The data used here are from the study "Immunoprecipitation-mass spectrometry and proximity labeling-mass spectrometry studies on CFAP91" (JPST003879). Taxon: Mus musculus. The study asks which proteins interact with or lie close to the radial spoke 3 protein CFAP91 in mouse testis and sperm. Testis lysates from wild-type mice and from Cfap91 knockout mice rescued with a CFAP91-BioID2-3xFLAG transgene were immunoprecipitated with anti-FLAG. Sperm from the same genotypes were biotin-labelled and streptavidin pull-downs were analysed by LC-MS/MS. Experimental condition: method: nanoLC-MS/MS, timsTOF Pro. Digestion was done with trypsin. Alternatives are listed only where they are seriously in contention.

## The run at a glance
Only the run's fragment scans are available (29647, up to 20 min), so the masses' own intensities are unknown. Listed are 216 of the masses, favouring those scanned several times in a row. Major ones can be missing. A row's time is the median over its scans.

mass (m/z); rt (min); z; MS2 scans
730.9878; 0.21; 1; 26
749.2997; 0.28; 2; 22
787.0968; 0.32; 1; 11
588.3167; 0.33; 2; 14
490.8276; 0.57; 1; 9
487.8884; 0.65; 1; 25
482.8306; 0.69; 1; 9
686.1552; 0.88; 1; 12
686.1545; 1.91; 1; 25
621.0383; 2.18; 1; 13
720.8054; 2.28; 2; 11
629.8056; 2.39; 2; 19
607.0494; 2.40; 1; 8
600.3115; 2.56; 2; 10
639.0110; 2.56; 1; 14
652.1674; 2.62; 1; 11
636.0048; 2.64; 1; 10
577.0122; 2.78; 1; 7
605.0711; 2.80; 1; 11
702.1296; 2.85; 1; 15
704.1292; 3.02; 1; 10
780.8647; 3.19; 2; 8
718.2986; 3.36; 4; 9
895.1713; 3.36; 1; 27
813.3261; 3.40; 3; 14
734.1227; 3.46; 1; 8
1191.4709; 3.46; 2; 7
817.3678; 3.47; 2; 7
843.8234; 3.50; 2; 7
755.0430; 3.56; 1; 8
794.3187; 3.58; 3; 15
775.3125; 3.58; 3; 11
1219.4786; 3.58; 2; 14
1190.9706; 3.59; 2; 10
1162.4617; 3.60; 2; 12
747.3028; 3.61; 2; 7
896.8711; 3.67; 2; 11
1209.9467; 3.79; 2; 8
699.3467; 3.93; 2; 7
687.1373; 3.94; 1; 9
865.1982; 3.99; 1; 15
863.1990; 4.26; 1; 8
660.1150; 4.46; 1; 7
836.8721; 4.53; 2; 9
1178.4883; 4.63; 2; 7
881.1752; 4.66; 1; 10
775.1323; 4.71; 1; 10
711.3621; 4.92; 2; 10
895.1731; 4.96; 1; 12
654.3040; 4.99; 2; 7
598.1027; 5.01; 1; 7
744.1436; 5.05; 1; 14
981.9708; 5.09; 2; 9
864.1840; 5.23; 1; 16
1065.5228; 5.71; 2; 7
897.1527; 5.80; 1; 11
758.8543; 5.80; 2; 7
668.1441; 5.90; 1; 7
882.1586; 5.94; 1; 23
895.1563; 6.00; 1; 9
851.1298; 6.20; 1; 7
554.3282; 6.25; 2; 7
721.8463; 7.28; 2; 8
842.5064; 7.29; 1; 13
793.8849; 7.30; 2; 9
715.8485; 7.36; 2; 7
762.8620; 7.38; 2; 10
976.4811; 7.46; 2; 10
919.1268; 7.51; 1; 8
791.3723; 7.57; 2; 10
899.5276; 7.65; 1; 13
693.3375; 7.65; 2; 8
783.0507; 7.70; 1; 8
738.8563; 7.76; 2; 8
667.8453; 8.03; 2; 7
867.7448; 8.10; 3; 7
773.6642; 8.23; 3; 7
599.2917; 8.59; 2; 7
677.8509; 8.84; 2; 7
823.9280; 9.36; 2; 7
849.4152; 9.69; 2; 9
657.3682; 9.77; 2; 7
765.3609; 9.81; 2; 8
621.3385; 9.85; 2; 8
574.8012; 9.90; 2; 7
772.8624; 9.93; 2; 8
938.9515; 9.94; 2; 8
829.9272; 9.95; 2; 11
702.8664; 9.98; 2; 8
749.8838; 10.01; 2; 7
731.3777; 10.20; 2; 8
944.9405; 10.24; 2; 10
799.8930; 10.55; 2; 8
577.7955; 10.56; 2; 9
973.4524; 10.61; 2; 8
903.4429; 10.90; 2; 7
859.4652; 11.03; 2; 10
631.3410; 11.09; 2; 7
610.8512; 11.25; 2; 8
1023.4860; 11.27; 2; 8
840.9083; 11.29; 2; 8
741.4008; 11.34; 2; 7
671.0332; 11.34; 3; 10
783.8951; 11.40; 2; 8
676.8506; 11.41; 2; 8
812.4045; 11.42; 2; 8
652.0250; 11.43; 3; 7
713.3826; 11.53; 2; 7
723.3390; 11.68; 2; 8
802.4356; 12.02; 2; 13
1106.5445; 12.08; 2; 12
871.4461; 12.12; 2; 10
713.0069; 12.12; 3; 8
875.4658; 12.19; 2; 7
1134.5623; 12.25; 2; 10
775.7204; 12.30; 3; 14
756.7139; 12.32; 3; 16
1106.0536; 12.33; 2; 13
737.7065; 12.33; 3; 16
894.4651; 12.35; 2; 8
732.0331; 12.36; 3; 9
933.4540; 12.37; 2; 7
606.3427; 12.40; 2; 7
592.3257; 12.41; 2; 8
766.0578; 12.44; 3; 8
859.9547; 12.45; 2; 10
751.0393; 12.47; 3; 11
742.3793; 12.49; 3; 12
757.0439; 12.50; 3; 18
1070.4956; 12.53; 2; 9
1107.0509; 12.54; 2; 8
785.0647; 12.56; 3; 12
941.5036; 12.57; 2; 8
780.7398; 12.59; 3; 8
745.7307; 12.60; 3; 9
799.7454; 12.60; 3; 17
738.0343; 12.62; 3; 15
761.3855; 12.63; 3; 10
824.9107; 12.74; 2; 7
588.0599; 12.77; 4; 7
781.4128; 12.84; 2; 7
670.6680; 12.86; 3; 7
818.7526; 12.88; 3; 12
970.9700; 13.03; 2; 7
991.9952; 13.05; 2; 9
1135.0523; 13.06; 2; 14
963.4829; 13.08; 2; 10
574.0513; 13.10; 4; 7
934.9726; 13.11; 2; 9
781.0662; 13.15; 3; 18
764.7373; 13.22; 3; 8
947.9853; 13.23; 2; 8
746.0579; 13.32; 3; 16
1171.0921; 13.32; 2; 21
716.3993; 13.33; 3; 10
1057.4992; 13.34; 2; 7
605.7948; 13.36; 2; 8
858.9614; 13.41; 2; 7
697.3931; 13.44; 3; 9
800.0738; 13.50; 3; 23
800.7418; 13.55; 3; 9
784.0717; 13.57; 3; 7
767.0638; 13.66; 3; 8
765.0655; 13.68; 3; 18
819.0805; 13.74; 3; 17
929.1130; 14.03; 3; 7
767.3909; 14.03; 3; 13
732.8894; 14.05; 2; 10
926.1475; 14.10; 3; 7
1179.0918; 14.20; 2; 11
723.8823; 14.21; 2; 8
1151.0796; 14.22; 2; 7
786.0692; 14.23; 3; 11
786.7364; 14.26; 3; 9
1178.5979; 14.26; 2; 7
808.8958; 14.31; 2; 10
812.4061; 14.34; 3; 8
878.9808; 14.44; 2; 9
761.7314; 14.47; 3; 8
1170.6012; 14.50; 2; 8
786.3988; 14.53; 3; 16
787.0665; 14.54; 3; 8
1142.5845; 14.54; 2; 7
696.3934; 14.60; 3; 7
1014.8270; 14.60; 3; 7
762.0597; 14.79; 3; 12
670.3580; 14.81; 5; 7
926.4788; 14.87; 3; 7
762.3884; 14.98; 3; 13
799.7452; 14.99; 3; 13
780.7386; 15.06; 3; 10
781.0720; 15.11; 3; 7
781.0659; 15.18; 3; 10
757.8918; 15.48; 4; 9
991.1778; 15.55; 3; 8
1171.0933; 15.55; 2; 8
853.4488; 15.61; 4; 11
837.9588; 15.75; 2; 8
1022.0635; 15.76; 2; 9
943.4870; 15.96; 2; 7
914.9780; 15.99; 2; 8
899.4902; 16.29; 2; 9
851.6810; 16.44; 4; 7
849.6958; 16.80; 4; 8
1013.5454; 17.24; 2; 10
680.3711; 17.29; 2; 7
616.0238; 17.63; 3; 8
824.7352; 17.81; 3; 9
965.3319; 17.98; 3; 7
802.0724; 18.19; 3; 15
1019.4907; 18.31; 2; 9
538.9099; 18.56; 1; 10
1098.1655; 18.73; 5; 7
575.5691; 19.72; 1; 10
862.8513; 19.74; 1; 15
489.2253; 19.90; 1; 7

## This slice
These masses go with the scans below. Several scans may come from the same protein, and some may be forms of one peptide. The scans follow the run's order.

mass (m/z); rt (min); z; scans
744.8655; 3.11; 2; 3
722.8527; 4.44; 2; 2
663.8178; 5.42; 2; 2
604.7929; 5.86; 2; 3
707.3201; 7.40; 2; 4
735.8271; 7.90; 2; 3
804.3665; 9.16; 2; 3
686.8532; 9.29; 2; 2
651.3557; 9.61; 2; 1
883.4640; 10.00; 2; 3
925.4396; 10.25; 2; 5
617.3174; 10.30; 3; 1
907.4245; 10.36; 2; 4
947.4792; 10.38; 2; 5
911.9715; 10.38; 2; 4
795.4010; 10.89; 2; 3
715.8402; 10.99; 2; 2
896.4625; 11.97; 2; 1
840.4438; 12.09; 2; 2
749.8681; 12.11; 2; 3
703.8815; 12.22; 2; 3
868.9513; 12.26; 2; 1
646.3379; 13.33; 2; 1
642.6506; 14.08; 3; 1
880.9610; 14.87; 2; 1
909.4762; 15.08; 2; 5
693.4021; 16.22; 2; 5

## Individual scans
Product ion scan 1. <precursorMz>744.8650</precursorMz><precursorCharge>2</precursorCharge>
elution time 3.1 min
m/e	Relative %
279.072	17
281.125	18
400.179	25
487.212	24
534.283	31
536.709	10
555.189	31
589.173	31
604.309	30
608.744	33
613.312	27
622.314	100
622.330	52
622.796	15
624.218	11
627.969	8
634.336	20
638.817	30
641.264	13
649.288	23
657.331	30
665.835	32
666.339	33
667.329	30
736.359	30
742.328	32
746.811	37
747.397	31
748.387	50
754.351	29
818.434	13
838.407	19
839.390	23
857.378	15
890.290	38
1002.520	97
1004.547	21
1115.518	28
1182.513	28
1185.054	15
Ion assignments: 534.28 y5, 747.40 y8 +GGV, 818.43 y9 +A, 1002.52 y11 +PS, 622.31 y14++ +PGS, 665.84 y15++ +S, 400.18 b5, 487.21 b6 +S, 742.33 b9 +PSA, 613.31 y14-H2O++, 657.33 y15-NH3++, 736.36 precursor-NH3++, 666.34 y15++ isotope
ID: TGSPGSPSAGGVQSTAK
Estimated probability: 90%
Alternatives: none
Source protein: Cytoplasmic dynein 1 light intermediate chain 2 (Dync1li2, Q6PDL0)

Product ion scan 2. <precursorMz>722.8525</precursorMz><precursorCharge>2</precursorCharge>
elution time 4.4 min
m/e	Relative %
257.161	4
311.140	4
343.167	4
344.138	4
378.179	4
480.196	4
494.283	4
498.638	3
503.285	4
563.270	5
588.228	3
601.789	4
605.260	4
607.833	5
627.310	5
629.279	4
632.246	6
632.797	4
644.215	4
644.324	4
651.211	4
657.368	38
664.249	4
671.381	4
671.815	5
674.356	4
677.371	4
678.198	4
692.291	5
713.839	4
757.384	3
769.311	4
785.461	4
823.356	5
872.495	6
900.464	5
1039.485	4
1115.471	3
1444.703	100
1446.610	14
Ion assignments: 503.29 y5, 657.37 y7 +PG, 785.46 y8 +K, 872.50 y9 +S, 607.83 y12++ +IDN, 344.14 b3 +DDI, 713.84 precursor-H2O++, 1444.70 precursor
ID: DDIDNSKPGAGLSR
Estimated probability: 85%
Alternatives: none
Source protein: Golgi-specific brefeldin A-resistance guanine nucleotide exchange factor 1 (Gbf1, Q6DFZ1)

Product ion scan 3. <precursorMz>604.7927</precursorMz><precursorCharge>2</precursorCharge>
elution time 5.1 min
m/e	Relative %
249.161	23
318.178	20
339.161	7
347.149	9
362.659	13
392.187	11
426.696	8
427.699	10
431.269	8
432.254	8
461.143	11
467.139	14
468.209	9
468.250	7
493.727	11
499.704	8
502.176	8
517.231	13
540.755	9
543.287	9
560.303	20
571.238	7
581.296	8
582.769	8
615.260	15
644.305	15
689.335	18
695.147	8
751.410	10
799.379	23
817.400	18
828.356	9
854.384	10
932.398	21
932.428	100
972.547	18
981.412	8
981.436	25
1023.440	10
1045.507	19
Ion assignments: -
ID: unidentified

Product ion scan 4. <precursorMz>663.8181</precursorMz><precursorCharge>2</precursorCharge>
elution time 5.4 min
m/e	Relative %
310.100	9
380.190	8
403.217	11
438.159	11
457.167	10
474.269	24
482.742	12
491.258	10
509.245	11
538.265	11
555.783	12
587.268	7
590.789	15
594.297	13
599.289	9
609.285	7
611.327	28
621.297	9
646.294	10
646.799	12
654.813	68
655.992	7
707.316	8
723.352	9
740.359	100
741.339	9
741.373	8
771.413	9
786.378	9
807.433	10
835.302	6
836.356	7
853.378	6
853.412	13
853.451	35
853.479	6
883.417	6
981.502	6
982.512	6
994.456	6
Ion assignments: 474.27 y4, 611.33 y5 +H, 740.36 y6 +E, 853.45 y7 +L, 981.50 y8 +Q, 491.26 y8++, 555.78 y9++ +E, 599.29 y10++ +S, 587.27 b5, 853.38 b7 +EH, 594.30 y5-NH3, 723.35 y6-NH3, 482.74 y8-NH3++, 590.79 y10-NH3++, 836.36 b7-NH3, 654.81 precursor-H2O++, 380.19 internal-LEH, 982.51 y8 isotope
ID: ESEQLEHAIDR
Estimated probability: 99%
Alternatives: none
Source protein: Predicted gene 45194 (Gm45194, A0A140LI45)

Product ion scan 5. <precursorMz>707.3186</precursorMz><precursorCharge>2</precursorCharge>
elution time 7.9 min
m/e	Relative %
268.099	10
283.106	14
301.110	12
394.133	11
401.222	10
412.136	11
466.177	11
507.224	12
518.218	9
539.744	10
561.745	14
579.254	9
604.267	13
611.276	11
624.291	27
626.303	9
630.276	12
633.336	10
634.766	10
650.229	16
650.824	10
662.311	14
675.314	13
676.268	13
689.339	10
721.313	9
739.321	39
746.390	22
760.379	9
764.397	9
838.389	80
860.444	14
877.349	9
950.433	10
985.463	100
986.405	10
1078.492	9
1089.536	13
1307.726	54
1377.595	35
Ion assignments: 624.29 y5, 739.32 y6 +D, 838.39 y7 +V, 985.46 y8 +F, 301.11 b3 +GNE, 675.31 b6 +QFV, 721.31 y6-H2O, 283.11 b3-H2O, 412.14 b4-NH3
ID: GNEQFVDNSFEK
Estimated probability: 90%
Alternatives: none
Source protein: Centriolar coiled-coil protein of 110 kDa (Ccp110, Q7TSH4)

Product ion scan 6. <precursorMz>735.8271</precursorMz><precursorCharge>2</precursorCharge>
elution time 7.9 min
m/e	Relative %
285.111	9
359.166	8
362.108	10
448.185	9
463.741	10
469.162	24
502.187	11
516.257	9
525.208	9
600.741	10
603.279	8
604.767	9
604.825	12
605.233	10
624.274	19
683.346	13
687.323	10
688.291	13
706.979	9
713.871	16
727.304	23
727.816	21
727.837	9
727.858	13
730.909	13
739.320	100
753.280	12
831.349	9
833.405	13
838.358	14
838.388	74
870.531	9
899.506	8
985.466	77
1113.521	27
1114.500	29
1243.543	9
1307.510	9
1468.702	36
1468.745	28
Ion assignments: 739.32 y6, 838.39 y7 +V, 985.47 y8 +F, 1113.52 y9 +Q, 469.16 b4-NH3, 1307.51 b11-NH3, 727.30 precursor-NH3++
ID: [Carbamidomethyl]-GNEQFVDNSFEK
Estimated probability: 25%
Alternatives: GNE[Carbamidomethyl]QFVDNSFEK 15%
Source protein: Centriolar coiled-coil protein of 110 kDa (Ccp110, Q7TSH4), if the peptide is right

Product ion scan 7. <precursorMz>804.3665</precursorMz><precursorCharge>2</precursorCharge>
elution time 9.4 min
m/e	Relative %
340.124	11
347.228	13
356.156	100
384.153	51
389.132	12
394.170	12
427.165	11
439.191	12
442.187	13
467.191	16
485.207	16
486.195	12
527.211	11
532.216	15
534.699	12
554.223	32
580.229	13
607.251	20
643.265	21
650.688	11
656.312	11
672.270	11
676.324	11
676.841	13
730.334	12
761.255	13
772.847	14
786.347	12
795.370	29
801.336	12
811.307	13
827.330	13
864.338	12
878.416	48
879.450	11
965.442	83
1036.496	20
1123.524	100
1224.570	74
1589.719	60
Ion assignments: 347.23 y3 +SLK, 878.42 y8, 965.44 y9 +S, 1036.50 y10 +A, 1123.52 y11 +S, 1224.57 y12 +T, 384.15 b2 +[Carbamidomethyl]-YY, 485.21 b3 +T, 643.27 b5 +SA, 467.19 b3-H2O, 554.22 b4-H2O, 356.16 a2, 795.37 precursor-H2O++
ID: [Carbamidomethyl]-YYTSASGDEMVSLK
Estimated probability: 35%
Alternatives: none
Source protein: Heat shock protein HSP 90-alpha (Hsp90aa1, P07901), if the peptide is right

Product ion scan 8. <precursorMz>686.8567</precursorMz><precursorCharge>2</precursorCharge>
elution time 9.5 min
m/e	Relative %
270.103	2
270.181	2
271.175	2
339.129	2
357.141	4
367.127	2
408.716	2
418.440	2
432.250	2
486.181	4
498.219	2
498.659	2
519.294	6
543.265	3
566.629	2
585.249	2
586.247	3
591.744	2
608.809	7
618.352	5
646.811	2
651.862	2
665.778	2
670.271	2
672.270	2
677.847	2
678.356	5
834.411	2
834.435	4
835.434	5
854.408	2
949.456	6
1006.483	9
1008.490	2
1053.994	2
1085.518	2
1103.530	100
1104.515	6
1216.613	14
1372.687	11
Ion assignments: 432.25 y4, 519.29 y5 +S, 618.35 y6 +V, 834.44 y8 +SE, 949.46 y9 +D, 1006.48 y10 +G, 1103.53 y11 +P, 1216.61 y12 +L, 608.81 y12++, 270.18 b3 +VGL, 1085.52 b12, 271.18 y2-NH3, 408.72 y8-H2O++, 543.27 y11-H2O++, 677.85 precursor-H2O++, 678.36 precursor-NH3++, 357.14 internal-PGDS, 486.18 internal-PGDSE, 585.25 internal-PGDSEV
ID: VGLPGDSEVSGSLR
Estimated probability: 99%
Alternatives: none
Source protein: Centriolar coiled-coil protein of 110 kDa (Ccp110, Q7TSH4)

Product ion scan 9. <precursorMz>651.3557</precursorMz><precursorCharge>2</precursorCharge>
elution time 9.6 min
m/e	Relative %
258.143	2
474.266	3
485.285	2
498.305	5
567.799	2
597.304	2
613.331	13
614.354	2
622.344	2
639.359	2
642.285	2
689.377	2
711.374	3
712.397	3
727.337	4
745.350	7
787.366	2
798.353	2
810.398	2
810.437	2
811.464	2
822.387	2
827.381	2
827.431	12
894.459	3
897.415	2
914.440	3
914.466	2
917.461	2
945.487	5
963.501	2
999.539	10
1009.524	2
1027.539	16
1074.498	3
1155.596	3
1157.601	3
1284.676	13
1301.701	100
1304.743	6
Ion assignments: 689.38 y6, 498.31 b4, 613.33 b5 +D, 712.40 b6 +V, 827.43 b7 +D, 914.47 b8 +S, 1027.54 b9 +L, 1155.60 b10 +Q, 258.14 y2-NH3, 810.40 b7-NH3, 897.42 b8-NH3, 1009.52 b9-H2O, 1301.70 precursor
ID: RLDLDVDSLQK
Estimated probability: 99%
Alternatives: none
Source protein: Centriolar coiled-coil protein of 110 kDa (Ccp110, Q7TSH4)

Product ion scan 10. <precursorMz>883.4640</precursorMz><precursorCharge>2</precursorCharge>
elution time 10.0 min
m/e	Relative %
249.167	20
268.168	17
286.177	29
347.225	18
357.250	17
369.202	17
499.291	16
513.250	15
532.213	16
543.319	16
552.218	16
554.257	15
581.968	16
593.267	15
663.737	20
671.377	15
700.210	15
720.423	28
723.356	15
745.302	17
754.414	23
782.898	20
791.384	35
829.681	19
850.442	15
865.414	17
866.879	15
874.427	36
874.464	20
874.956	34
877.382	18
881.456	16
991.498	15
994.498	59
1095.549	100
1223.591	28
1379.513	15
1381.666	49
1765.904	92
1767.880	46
Ion assignments: 347.23 y3 +VTK, 720.42 y6 +PLY, 994.50 y8 +NC[Carbamidomethyl], 1095.55 y9 +T, 1223.59 y10 +Q, 1381.67 y12 +AS, 286.18 b3 +AIT, 543.32 b6 +VAS, 671.38 b7 +Q, 782.90 y14-NH3++, 268.17 b3-H2O, 754.41 b8-H2O, 874.46 precursor-H2O++, 874.96 precursor-NH3++, 1765.90 precursor
ID: AITVASQTNC[Carbamidomethyl]PLYVTK
Estimated probability: 90%
Alternatives: none
Source protein: Dihydropyrimidinase-related protein 3 (Dpysl3, Q62188)

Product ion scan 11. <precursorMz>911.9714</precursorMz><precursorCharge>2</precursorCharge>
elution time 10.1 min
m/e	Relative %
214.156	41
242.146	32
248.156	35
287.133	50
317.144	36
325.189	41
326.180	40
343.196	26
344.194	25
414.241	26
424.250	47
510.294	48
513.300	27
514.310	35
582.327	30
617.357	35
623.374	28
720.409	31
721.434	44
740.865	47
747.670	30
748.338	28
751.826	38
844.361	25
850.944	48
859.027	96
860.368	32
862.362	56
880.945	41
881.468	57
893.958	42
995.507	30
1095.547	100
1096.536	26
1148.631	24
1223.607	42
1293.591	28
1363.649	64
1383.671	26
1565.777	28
Relative to scan 10, this peptide measures about 57.01 Da heavier. The peaks in common include scan 10's y9 and y10. Moved by the same mass: that scan's b3 to 343.20.
Ion assignments: 248.16 y2 +TK, 510.29 y4 +YV, 623.37 y5 +L, 1095.55 y9, 1223.61 y10 +Q, 740.87 y13++ +VAS, 242.15 b2 +[Carbamidomethyl]-AI, 343.20 b3 +T, 513.30 b5 +VA, 1293.59 y11-NH3, 1363.65 y12-H2O, 325.19 b3-H2O, 424.25 b4-H2O, 582.33 b6-H2O, 214.16 a2, 287.13 internal-ASQ, 317.14 internal-SQT
ID: [Carbamidomethyl]-AITVASQTNC[Carbamidomethyl]PLYVTK
Estimated probability: 70%
Alternatives: none
Source protein: Dihydropyrimidinase-related protein 3 (Dpysl3, Q62188), if the peptide is right

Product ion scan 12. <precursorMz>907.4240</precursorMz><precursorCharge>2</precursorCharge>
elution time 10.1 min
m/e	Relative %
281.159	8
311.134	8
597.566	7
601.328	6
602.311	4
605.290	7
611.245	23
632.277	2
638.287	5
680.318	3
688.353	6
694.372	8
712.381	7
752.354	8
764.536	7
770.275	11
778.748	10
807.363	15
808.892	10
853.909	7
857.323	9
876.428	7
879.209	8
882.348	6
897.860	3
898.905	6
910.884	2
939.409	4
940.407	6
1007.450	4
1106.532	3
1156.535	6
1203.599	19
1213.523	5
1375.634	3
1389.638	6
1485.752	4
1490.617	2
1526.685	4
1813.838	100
Ion assignments: 601.33 y5, 688.35 y6 +S, 876.43 y8 +TS, 1106.53 y10 +VM, 1203.60 y11 +P, 602.31 y11++, 1375.63 y13 +GD, 752.35 y14++ +Q, 311.13 b2 +YF, 611.25 b5 +QGD, 807.36 b7 +PV, 1213.52 b11, 898.91 precursor-NH3++, 1813.84 precursor
ID: YFQGDPVMTSSPTEVR
Estimated probability: 99%
Alternatives: none
Source protein: Predicted gene 45194 (Gm45194, A0A140LI45)

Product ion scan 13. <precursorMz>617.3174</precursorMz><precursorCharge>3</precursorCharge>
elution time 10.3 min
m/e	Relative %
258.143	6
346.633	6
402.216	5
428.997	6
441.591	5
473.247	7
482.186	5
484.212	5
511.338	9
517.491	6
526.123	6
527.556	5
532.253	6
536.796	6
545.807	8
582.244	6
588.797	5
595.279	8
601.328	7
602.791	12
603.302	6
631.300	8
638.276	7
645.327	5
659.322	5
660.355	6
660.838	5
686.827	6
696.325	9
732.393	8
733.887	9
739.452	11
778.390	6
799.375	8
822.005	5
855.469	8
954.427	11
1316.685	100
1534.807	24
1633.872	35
Ion assignments: 739.45 y6, 545.81 y9++ +HVD, 1316.69 y11 +PE, 732.39 y12++ +F, 1534.81 y13 +A, 1633.87 y14 +V, 631.30 b6, 536.80 y9-H2O++, 601.33 y10-H2O++
ID: SEVAFPEHVDTQHLIK
Estimated probability: 90%
Alternatives: none
Source protein: Isoform 2 of Tetratricopeptide repeat protein 8 (Ttc8, Q8VD72-2) (or a close relative)

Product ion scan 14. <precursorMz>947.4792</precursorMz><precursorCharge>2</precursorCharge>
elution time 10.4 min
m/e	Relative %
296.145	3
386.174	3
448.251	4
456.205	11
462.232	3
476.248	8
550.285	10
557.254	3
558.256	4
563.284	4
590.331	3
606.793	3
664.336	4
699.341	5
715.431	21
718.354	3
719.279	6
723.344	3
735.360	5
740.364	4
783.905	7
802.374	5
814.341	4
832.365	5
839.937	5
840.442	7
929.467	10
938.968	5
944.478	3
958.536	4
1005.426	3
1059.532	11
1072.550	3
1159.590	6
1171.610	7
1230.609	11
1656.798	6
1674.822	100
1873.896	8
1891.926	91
Ion assignments: -
ID: not identified

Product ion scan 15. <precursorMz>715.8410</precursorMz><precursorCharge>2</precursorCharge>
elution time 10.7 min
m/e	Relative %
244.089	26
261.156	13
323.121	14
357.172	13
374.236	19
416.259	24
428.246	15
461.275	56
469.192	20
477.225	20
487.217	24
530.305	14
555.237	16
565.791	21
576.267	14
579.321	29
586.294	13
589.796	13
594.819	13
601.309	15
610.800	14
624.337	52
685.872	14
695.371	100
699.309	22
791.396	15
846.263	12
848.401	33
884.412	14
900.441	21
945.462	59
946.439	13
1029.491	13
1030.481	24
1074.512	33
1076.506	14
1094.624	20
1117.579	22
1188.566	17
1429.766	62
Ion assignments: 261.16 y2 +KN, 374.24 y3 +L, 461.28 y4 +S, 624.34 y5 +Y, 695.37 y6 +A, 945.46 y8 +SY, 1074.51 y9 +E, 244.09 b2 +NE, 357.17 b3 +L, 469.19 b4-NH3, 555.24 b5-H2O
ID: NELESYAYSLKN
Estimated probability: 99%
Alternatives: none
Source protein: Endoplasmic reticulum chaperone BiP (Hspa5, P20029)

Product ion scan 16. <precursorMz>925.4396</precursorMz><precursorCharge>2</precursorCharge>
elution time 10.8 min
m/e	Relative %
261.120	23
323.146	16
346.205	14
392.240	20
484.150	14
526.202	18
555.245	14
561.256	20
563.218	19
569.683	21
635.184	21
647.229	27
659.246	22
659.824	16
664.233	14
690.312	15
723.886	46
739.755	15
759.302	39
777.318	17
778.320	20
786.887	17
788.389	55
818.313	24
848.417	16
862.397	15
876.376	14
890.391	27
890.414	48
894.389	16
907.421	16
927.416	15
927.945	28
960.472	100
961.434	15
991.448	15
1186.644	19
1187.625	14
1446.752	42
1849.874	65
Ion assignments: 561.26 y4, 788.39 y7 +GVA, 960.47 y9 +TA, 1186.64 y11 +II, 1446.75 y13 +PY, 723.89 y13++, 664.23 b5, 777.32 b6 +I, 890.41 b7 +I, 991.45 b8 +T, 484.15 b4-NH3, 759.30 b6-H2O, 1849.87 precursor, 261.12 internal-PY
ID: ENC[Carbamidomethyl]PYIITAGVAEQER
Estimated probability: 90%
Alternatives: none
Source protein: Centriolar coiled-coil protein of 110 kDa (Ccp110, Q7TSH4)

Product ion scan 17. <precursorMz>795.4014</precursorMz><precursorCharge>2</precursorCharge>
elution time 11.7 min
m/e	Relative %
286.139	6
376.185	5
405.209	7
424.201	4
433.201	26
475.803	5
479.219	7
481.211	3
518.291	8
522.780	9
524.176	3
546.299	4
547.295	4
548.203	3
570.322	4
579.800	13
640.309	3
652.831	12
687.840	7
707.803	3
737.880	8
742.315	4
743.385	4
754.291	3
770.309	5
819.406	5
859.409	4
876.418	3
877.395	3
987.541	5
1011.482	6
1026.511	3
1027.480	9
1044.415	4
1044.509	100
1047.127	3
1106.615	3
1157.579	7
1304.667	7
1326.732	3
Ion assignments: 518.29 y4, 819.41 y6 +WD, 876.42 y7 +G, 1044.51 y9 +PA, 1157.58 y10 +I, 1304.67 y11 +F, 652.83 y11++, 737.88 y13++ +AV, 286.14 b3 +DAV, 433.20 b4 +F, 546.30 b5 +I, 859.41 y7-NH3, 1026.51 y9-H2O, 1027.48 y9-NH3, 405.21 a4
ID: DAVFIPAGWDNEKK
Estimated probability: 99%
Alternatives: none
Source protein: Cytoplasmic dynein 1 light intermediate chain 2 (Dync1li2, Q6PDL0)

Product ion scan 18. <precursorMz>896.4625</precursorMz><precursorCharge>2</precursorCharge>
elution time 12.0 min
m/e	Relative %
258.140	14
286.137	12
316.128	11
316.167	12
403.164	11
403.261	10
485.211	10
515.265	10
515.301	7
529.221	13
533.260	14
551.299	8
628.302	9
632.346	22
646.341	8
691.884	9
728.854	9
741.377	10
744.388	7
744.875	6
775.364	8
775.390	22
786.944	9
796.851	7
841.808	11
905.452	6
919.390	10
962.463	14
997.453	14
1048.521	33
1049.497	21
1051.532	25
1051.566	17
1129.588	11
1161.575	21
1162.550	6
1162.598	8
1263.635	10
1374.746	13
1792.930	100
Ion assignments: 646.34 y7, 775.39 y8 +E, 1051.53 y10 +YI, 632.35 y12++ +VI, 286.14 b2 +[Carbamidomethyl]-VE, 529.22 b5 +AGD, 741.38 b7 +VI, 744.88 y15-H2O++, 258.14 a2
ID: [Carbamidomethyl]-VEAGDVIYIEANSGAVK
Estimated probability: 35%
Alternatives: none
Source protein: RuvB-like 1 (Ruvbl1, P60122), if the peptide is right

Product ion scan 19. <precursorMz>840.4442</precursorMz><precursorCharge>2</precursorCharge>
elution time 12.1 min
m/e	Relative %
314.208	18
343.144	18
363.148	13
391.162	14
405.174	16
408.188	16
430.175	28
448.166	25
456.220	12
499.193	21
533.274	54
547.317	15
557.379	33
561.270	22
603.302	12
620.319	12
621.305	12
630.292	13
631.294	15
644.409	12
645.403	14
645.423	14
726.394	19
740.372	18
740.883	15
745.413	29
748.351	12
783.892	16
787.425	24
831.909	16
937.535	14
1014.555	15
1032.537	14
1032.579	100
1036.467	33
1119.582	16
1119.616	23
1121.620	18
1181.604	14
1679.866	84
Ion assignments: 557.38 y5, 644.41 y6 +S, 1032.58 y9 +PQY, 1119.62 y10 +S, 740.37 y13++ +C[Carbamidomethyl]SL, 783.89 y14++ +S, 561.27 b5, 1036.47 b9, 1014.56 y9-H2O, 343.14 b3-H2O, 430.18 b4-H2O, 630.29 b6-H2O, 533.27 a5, 1679.87 precursor
ID: LSC[Carbamidomethyl]SLSPQYSVAIVR
Estimated probability: 90%
Alternatives: none
Source protein: Radial spoke head protein 6 homolog A (Rsph6a, Q8CDR2)

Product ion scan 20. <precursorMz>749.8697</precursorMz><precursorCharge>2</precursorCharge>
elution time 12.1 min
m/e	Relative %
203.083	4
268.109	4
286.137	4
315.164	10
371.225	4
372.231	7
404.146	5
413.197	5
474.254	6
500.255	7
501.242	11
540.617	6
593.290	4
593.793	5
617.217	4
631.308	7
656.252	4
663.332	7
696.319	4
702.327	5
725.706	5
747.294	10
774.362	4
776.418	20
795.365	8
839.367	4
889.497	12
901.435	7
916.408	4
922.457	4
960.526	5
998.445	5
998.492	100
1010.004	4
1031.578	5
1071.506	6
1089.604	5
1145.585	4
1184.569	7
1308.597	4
Ion assignments: 901.44 y9, 998.49 y10 +P, 1184.57 y11 +W, 315.16 b3 +SNL, 501.24 b4 +W, 593.29 y6-NH3
ID: SNLWPGAYAYATGK
Estimated probability: 60%
Alternatives: none
Source protein: Radial spoke head protein 6 homolog A (Rsph6a, Q8CDR2), if the peptide is right

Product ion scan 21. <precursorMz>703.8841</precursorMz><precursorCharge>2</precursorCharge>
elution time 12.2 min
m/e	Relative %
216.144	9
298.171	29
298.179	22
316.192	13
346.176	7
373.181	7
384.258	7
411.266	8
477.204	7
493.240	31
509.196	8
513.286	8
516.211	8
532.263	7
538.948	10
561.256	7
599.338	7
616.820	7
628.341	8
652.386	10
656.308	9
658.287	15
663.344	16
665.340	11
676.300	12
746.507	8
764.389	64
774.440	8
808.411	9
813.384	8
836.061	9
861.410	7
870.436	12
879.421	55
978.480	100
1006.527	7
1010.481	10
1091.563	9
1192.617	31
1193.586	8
Ion assignments: 493.24 y4, 663.34 y6 +GI, 764.39 y7 +T, 879.42 y8 +D, 978.48 y9 +V, 1091.56 y10 +I, 1192.62 y11 +T, 316.19 b3 +TLT, 861.41 y8-H2O, 298.18 b3-H2O, 411.27 b4-H2O
ID: TLTIVDTGIGM[Carbamidomethyl]TK
Estimated probability: 35%
Alternatives: TLTLVDTGIGM[Carbamidomethyl]TK 35%
Source protein: Heat shock protein HSP 90-alpha (Hsp90aa1, P07901) (or a close relative), if the peptide is right

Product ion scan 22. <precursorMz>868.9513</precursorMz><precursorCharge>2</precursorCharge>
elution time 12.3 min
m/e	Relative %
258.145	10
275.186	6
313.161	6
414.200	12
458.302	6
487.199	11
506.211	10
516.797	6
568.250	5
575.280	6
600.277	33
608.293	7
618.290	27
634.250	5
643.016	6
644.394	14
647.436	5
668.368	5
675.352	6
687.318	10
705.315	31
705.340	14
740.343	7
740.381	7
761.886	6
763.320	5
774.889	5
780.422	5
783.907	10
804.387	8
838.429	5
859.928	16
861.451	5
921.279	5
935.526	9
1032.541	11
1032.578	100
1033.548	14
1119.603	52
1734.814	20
Ion assignments: 458.30 y4, 644.39 y6 +SV, 935.53 y8 +QY, 1032.58 y9 +P, 516.80 y9++, 1119.60 y10 +S, 740.38 y13++ +C[Carbamidomethyl]SL, 783.91 y14++ +S, 258.15 b2 +[Carbamidomethyl]-LS, 618.29 b5 +C[Carbamidomethyl]SL, 705.32 b6 +S, 774.89 y14-H2O++, 487.20 b4-H2O, 600.28 b5-H2O, 687.32 b6-H2O, 859.93 precursor-H2O++, 575.28 internal-PQYSV
ID: [Carbamidomethyl]-LSC[Carbamidomethyl]SLSPQYSVAIVR
Estimated probability: 35%
Alternatives: none
Source protein: Radial spoke head protein 6 homolog A (Rsph6a, Q8CDR2), if the peptide is right

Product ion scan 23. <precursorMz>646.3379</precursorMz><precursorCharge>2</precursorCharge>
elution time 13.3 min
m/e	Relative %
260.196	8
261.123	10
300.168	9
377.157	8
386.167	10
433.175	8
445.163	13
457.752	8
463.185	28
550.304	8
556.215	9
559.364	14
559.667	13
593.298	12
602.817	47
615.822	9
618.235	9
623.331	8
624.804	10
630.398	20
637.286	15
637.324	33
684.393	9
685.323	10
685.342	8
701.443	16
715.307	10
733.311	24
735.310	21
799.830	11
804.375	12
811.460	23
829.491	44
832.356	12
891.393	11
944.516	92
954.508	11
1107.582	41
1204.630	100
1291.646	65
Ion assignments: 260.20 y2 +LK, 559.36 y4 +WI, 630.40 y5 +A, 701.44 y6 +A, 829.49 y7 +Q, 944.52 y8 +D, 1107.58 y9 +Y, 1204.63 y10 +P, 602.82 y10++, 463.19 b4, 733.31 b7 +QAA, 715.31 b7-H2O, 637.32 precursor-H2O++, 261.12 internal-PY, 300.17 internal-WI, 386.17 internal-DQAA
ID: SPYDQAAWILK
Estimated probability: 99%
Alternatives: none
Source protein: Isoform 2 of Tetratricopeptide repeat protein 8 (Ttc8, Q8VD72-2)

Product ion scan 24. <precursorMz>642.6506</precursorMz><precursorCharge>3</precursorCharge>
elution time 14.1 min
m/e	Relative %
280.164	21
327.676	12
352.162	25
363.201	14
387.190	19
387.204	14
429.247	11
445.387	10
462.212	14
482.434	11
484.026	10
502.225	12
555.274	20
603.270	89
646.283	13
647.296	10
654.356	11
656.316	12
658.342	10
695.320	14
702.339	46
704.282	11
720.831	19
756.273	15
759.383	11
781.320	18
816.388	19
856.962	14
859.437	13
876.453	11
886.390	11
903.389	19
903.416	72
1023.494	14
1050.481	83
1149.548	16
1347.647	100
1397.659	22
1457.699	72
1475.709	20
Ion assignments: 1050.48 y9, 1149.55 y10 +V, 1347.65 y12 +PT, 1475.71 y13 +Q, 352.16 b3 +GFF, 876.45 b8, 1457.70 y13-H2O, 759.38 b7-H2O
ID: GFFVQPTVVSNVTDEMR
Estimated probability: 40%
Alternatives: none

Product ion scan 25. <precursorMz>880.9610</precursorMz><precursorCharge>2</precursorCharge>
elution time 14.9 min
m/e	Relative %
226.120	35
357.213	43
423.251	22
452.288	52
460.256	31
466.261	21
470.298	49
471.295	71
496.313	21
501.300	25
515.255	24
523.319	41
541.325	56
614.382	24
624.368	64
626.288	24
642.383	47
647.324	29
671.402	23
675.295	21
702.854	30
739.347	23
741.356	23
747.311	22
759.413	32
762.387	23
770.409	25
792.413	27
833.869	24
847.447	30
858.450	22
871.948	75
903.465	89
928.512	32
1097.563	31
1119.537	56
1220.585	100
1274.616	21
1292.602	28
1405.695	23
Ion assignments: 460.26 y4, 759.41 y6 +LW, 903.47 y8 +GS, 1119.54 y10 +SE, 1220.59 y11 +T, 702.85 y13++ +IA, 357.21 b4, 470.30 b5 +I, 541.33 b6 +A, 642.38 b7 +T, 858.45 b9 +SE, 1274.62 y12-NH3, 226.12 b3-H2O, 452.29 b5-H2O, 523.32 b6-H2O, 624.37 b7-H2O, 1097.56 b12-H2O, 614.38 a7, 871.95 precursor-H2O++
ID: AATIIATSEGSLWGLDR
Estimated probability: 90%
Alternatives: none
Source protein: cAMP-dependent protein kinase type II-alpha regulatory subunit (Prkar2a, P12367)

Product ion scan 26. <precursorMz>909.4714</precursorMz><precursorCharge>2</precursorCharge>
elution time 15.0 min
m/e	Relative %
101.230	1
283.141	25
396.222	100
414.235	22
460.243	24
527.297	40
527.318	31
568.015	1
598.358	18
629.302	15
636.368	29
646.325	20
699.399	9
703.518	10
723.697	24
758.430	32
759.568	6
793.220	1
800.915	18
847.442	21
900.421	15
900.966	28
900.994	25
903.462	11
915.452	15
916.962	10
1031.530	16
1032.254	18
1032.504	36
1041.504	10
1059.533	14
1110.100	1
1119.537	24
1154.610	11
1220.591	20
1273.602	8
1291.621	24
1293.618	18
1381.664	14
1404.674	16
Relative to scan 25, this peptide measures about 57.02 Da heavier. The peaks in common include scan 25's y8, y10 and y11. Moved by the same mass: scan 25's b4 to 414.24, b5 to 527.32, b6 to 598.36, b7 to 699.40.
Ion assignments: 460.24 y4, 646.33 y5 +W, 903.46 y8 +GSL, 1032.50 y9 +E, 1119.54 y10 +S, 1220.59 y11 +T, 1291.62 y12 +A, 414.24 b4, 527.32 b5 +I, 598.36 b6 +A, 699.40 b7 +T, 1059.53 b11, 629.30 y5-NH3, 1273.60 y12-H2O, 800.92 y15-H2O++, 283.14 b3-H2O, 396.22 b4-H2O, 1041.50 b11-H2O, 1154.61 b12-H2O, 1031.53 a11, 900.97 precursor-NH3++
ID: [Carbamidomethyl]-AATIIATSEGSLWGLDR
Estimated probability: 70%
Alternatives: none
Source protein: cAMP-dependent protein kinase type II-alpha regulatory subunit (Prkar2a, P12367), if the peptide is right

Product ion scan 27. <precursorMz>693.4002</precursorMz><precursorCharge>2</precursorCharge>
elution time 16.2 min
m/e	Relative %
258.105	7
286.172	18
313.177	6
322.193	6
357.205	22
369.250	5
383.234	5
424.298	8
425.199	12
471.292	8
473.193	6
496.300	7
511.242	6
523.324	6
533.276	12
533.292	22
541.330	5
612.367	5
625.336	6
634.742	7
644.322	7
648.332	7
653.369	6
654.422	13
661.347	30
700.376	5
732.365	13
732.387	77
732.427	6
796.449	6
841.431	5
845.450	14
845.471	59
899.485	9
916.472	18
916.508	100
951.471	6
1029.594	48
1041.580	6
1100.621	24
Ion assignments: 533.29 y5, 661.35 y6 +Q, 732.39 y7 +A, 845.47 y8 +I, 916.51 y9 +A, 1029.59 y10 +L, 1100.62 y11 +A, 286.17 b3 +TAL, 541.33 b6 +ALA, 654.42 b7 +I, 644.32 y6-NH3, 899.49 y9-NH3, 523.32 b6-H2O, 258.11 internal-QE, 369.25 internal-ALAL
ID: TALALAIAQELGSK
Estimated probability: 99%
Alternatives: none
Source protein: RuvB-like 1 (Ruvbl1, P60122)

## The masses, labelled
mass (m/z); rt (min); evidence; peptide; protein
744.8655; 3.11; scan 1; TGSPGSPSAGGVQSTAK; Dync1li2
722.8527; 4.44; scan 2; DDIDNSKPGAGLSR; Gbf1
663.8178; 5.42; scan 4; ESEQLEHAIDR; Predicted gene 45194 (A0A140LI45)
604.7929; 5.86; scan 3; unassigned; -
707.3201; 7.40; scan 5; GNEQFVDNSFEK; Ccp110
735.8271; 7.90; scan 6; [Carbamidomethyl]-GNEQFVDNSFEK (only a guess); Ccp110, if the peptide is right
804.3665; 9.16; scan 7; [Carbamidomethyl]-YYTSASGDEMVSLK (only a guess); Hsp90aa1, if the peptide is right
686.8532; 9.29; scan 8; VGLPGDSEVSGSLR; Ccp110
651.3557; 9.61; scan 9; RLDLDVDSLQK; Ccp110
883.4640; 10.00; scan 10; AITVASQTNC[Carbamidomethyl]PLYVTK; Dpysl3
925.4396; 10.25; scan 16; ENC[Carbamidomethyl]PYIITAGVAEQER; Ccp110
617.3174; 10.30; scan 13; SEVAFPEHVDTQHLIK; Ttc8 (or a close relative)
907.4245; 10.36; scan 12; YFQGDPVMTSSPTEVR; Predicted gene 45194 (A0A140LI45)
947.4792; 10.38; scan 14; unassigned; -
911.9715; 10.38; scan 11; [Carbamidomethyl]-AITVASQTNC[Carbamidomethyl]PLYVTK (uncertain); Dpysl3, if the peptide is right
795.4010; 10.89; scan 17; DAVFIPAGWDNEKK; Dync1li2
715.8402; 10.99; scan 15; NELESYAYSLKN; Hspa5
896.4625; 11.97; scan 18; [Carbamidomethyl]-VEAGDVIYIEANSGAVK (only a guess); Ruvbl1, if the peptide is right
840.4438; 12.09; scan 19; LSC[Carbamidomethyl]SLSPQYSVAIVR; Rsph6a
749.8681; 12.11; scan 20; SNLWPGAYAYATGK (uncertain); Rsph6a, if the peptide is right
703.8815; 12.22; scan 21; TLTIVDTGIGM[Carbamidomethyl]TK (only a guess); Hsp90aa1 (or a close relative), if the peptide is right
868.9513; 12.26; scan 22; [Carbamidomethyl]-LSC[Carbamidomethyl]SLSPQYSVAIVR (only a guess); Rsph6a, if the peptide is right
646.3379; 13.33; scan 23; SPYDQAAWILK; Ttc8
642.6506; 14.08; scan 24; GFFVQPTVVSNVTDEMR (only a guess); -
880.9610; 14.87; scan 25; AATIIATSEGSLWGLDR; Prkar2a
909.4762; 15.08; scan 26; [Carbamidomethyl]-AATIIATSEGSLWGLDR (uncertain); Prkar2a, if the peptide is right
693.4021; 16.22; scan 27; TALALAIAQELGSK; Ruvbl1

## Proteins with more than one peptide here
- Scans 1 and 17: 2 peptides of Cytoplasmic dynein 1 light intermediate chain 2 (Dync1li2, Q6PDL0). These scans cover residues 306-319 and 441-457 of its 492 residues.
- Scans 4 and 12: 2 peptides of Predicted gene 45194 (Gm45194, A0A140LI45). These scans cover residues 7-22 and 106-116 of its 190 residues.
- Scans 5, 8, 9 and 16: 4 peptides of Centriolar coiled-coil protein of 110 kDa (Ccp110, Q7TSH4). These scans cover residues 159-172, 571-582 and 586-612 of its 1004 residues. Scan 6 may belong here too.
- Scans 13 and 23: 2 peptides of Isoform 2 of Tetratricopeptide repeat protein 8 (Ttc8, Q8VD72-2). These scans cover residues 34-44 and 481-496 of its 505 residues. 1 of the peptides could also come from a close relative.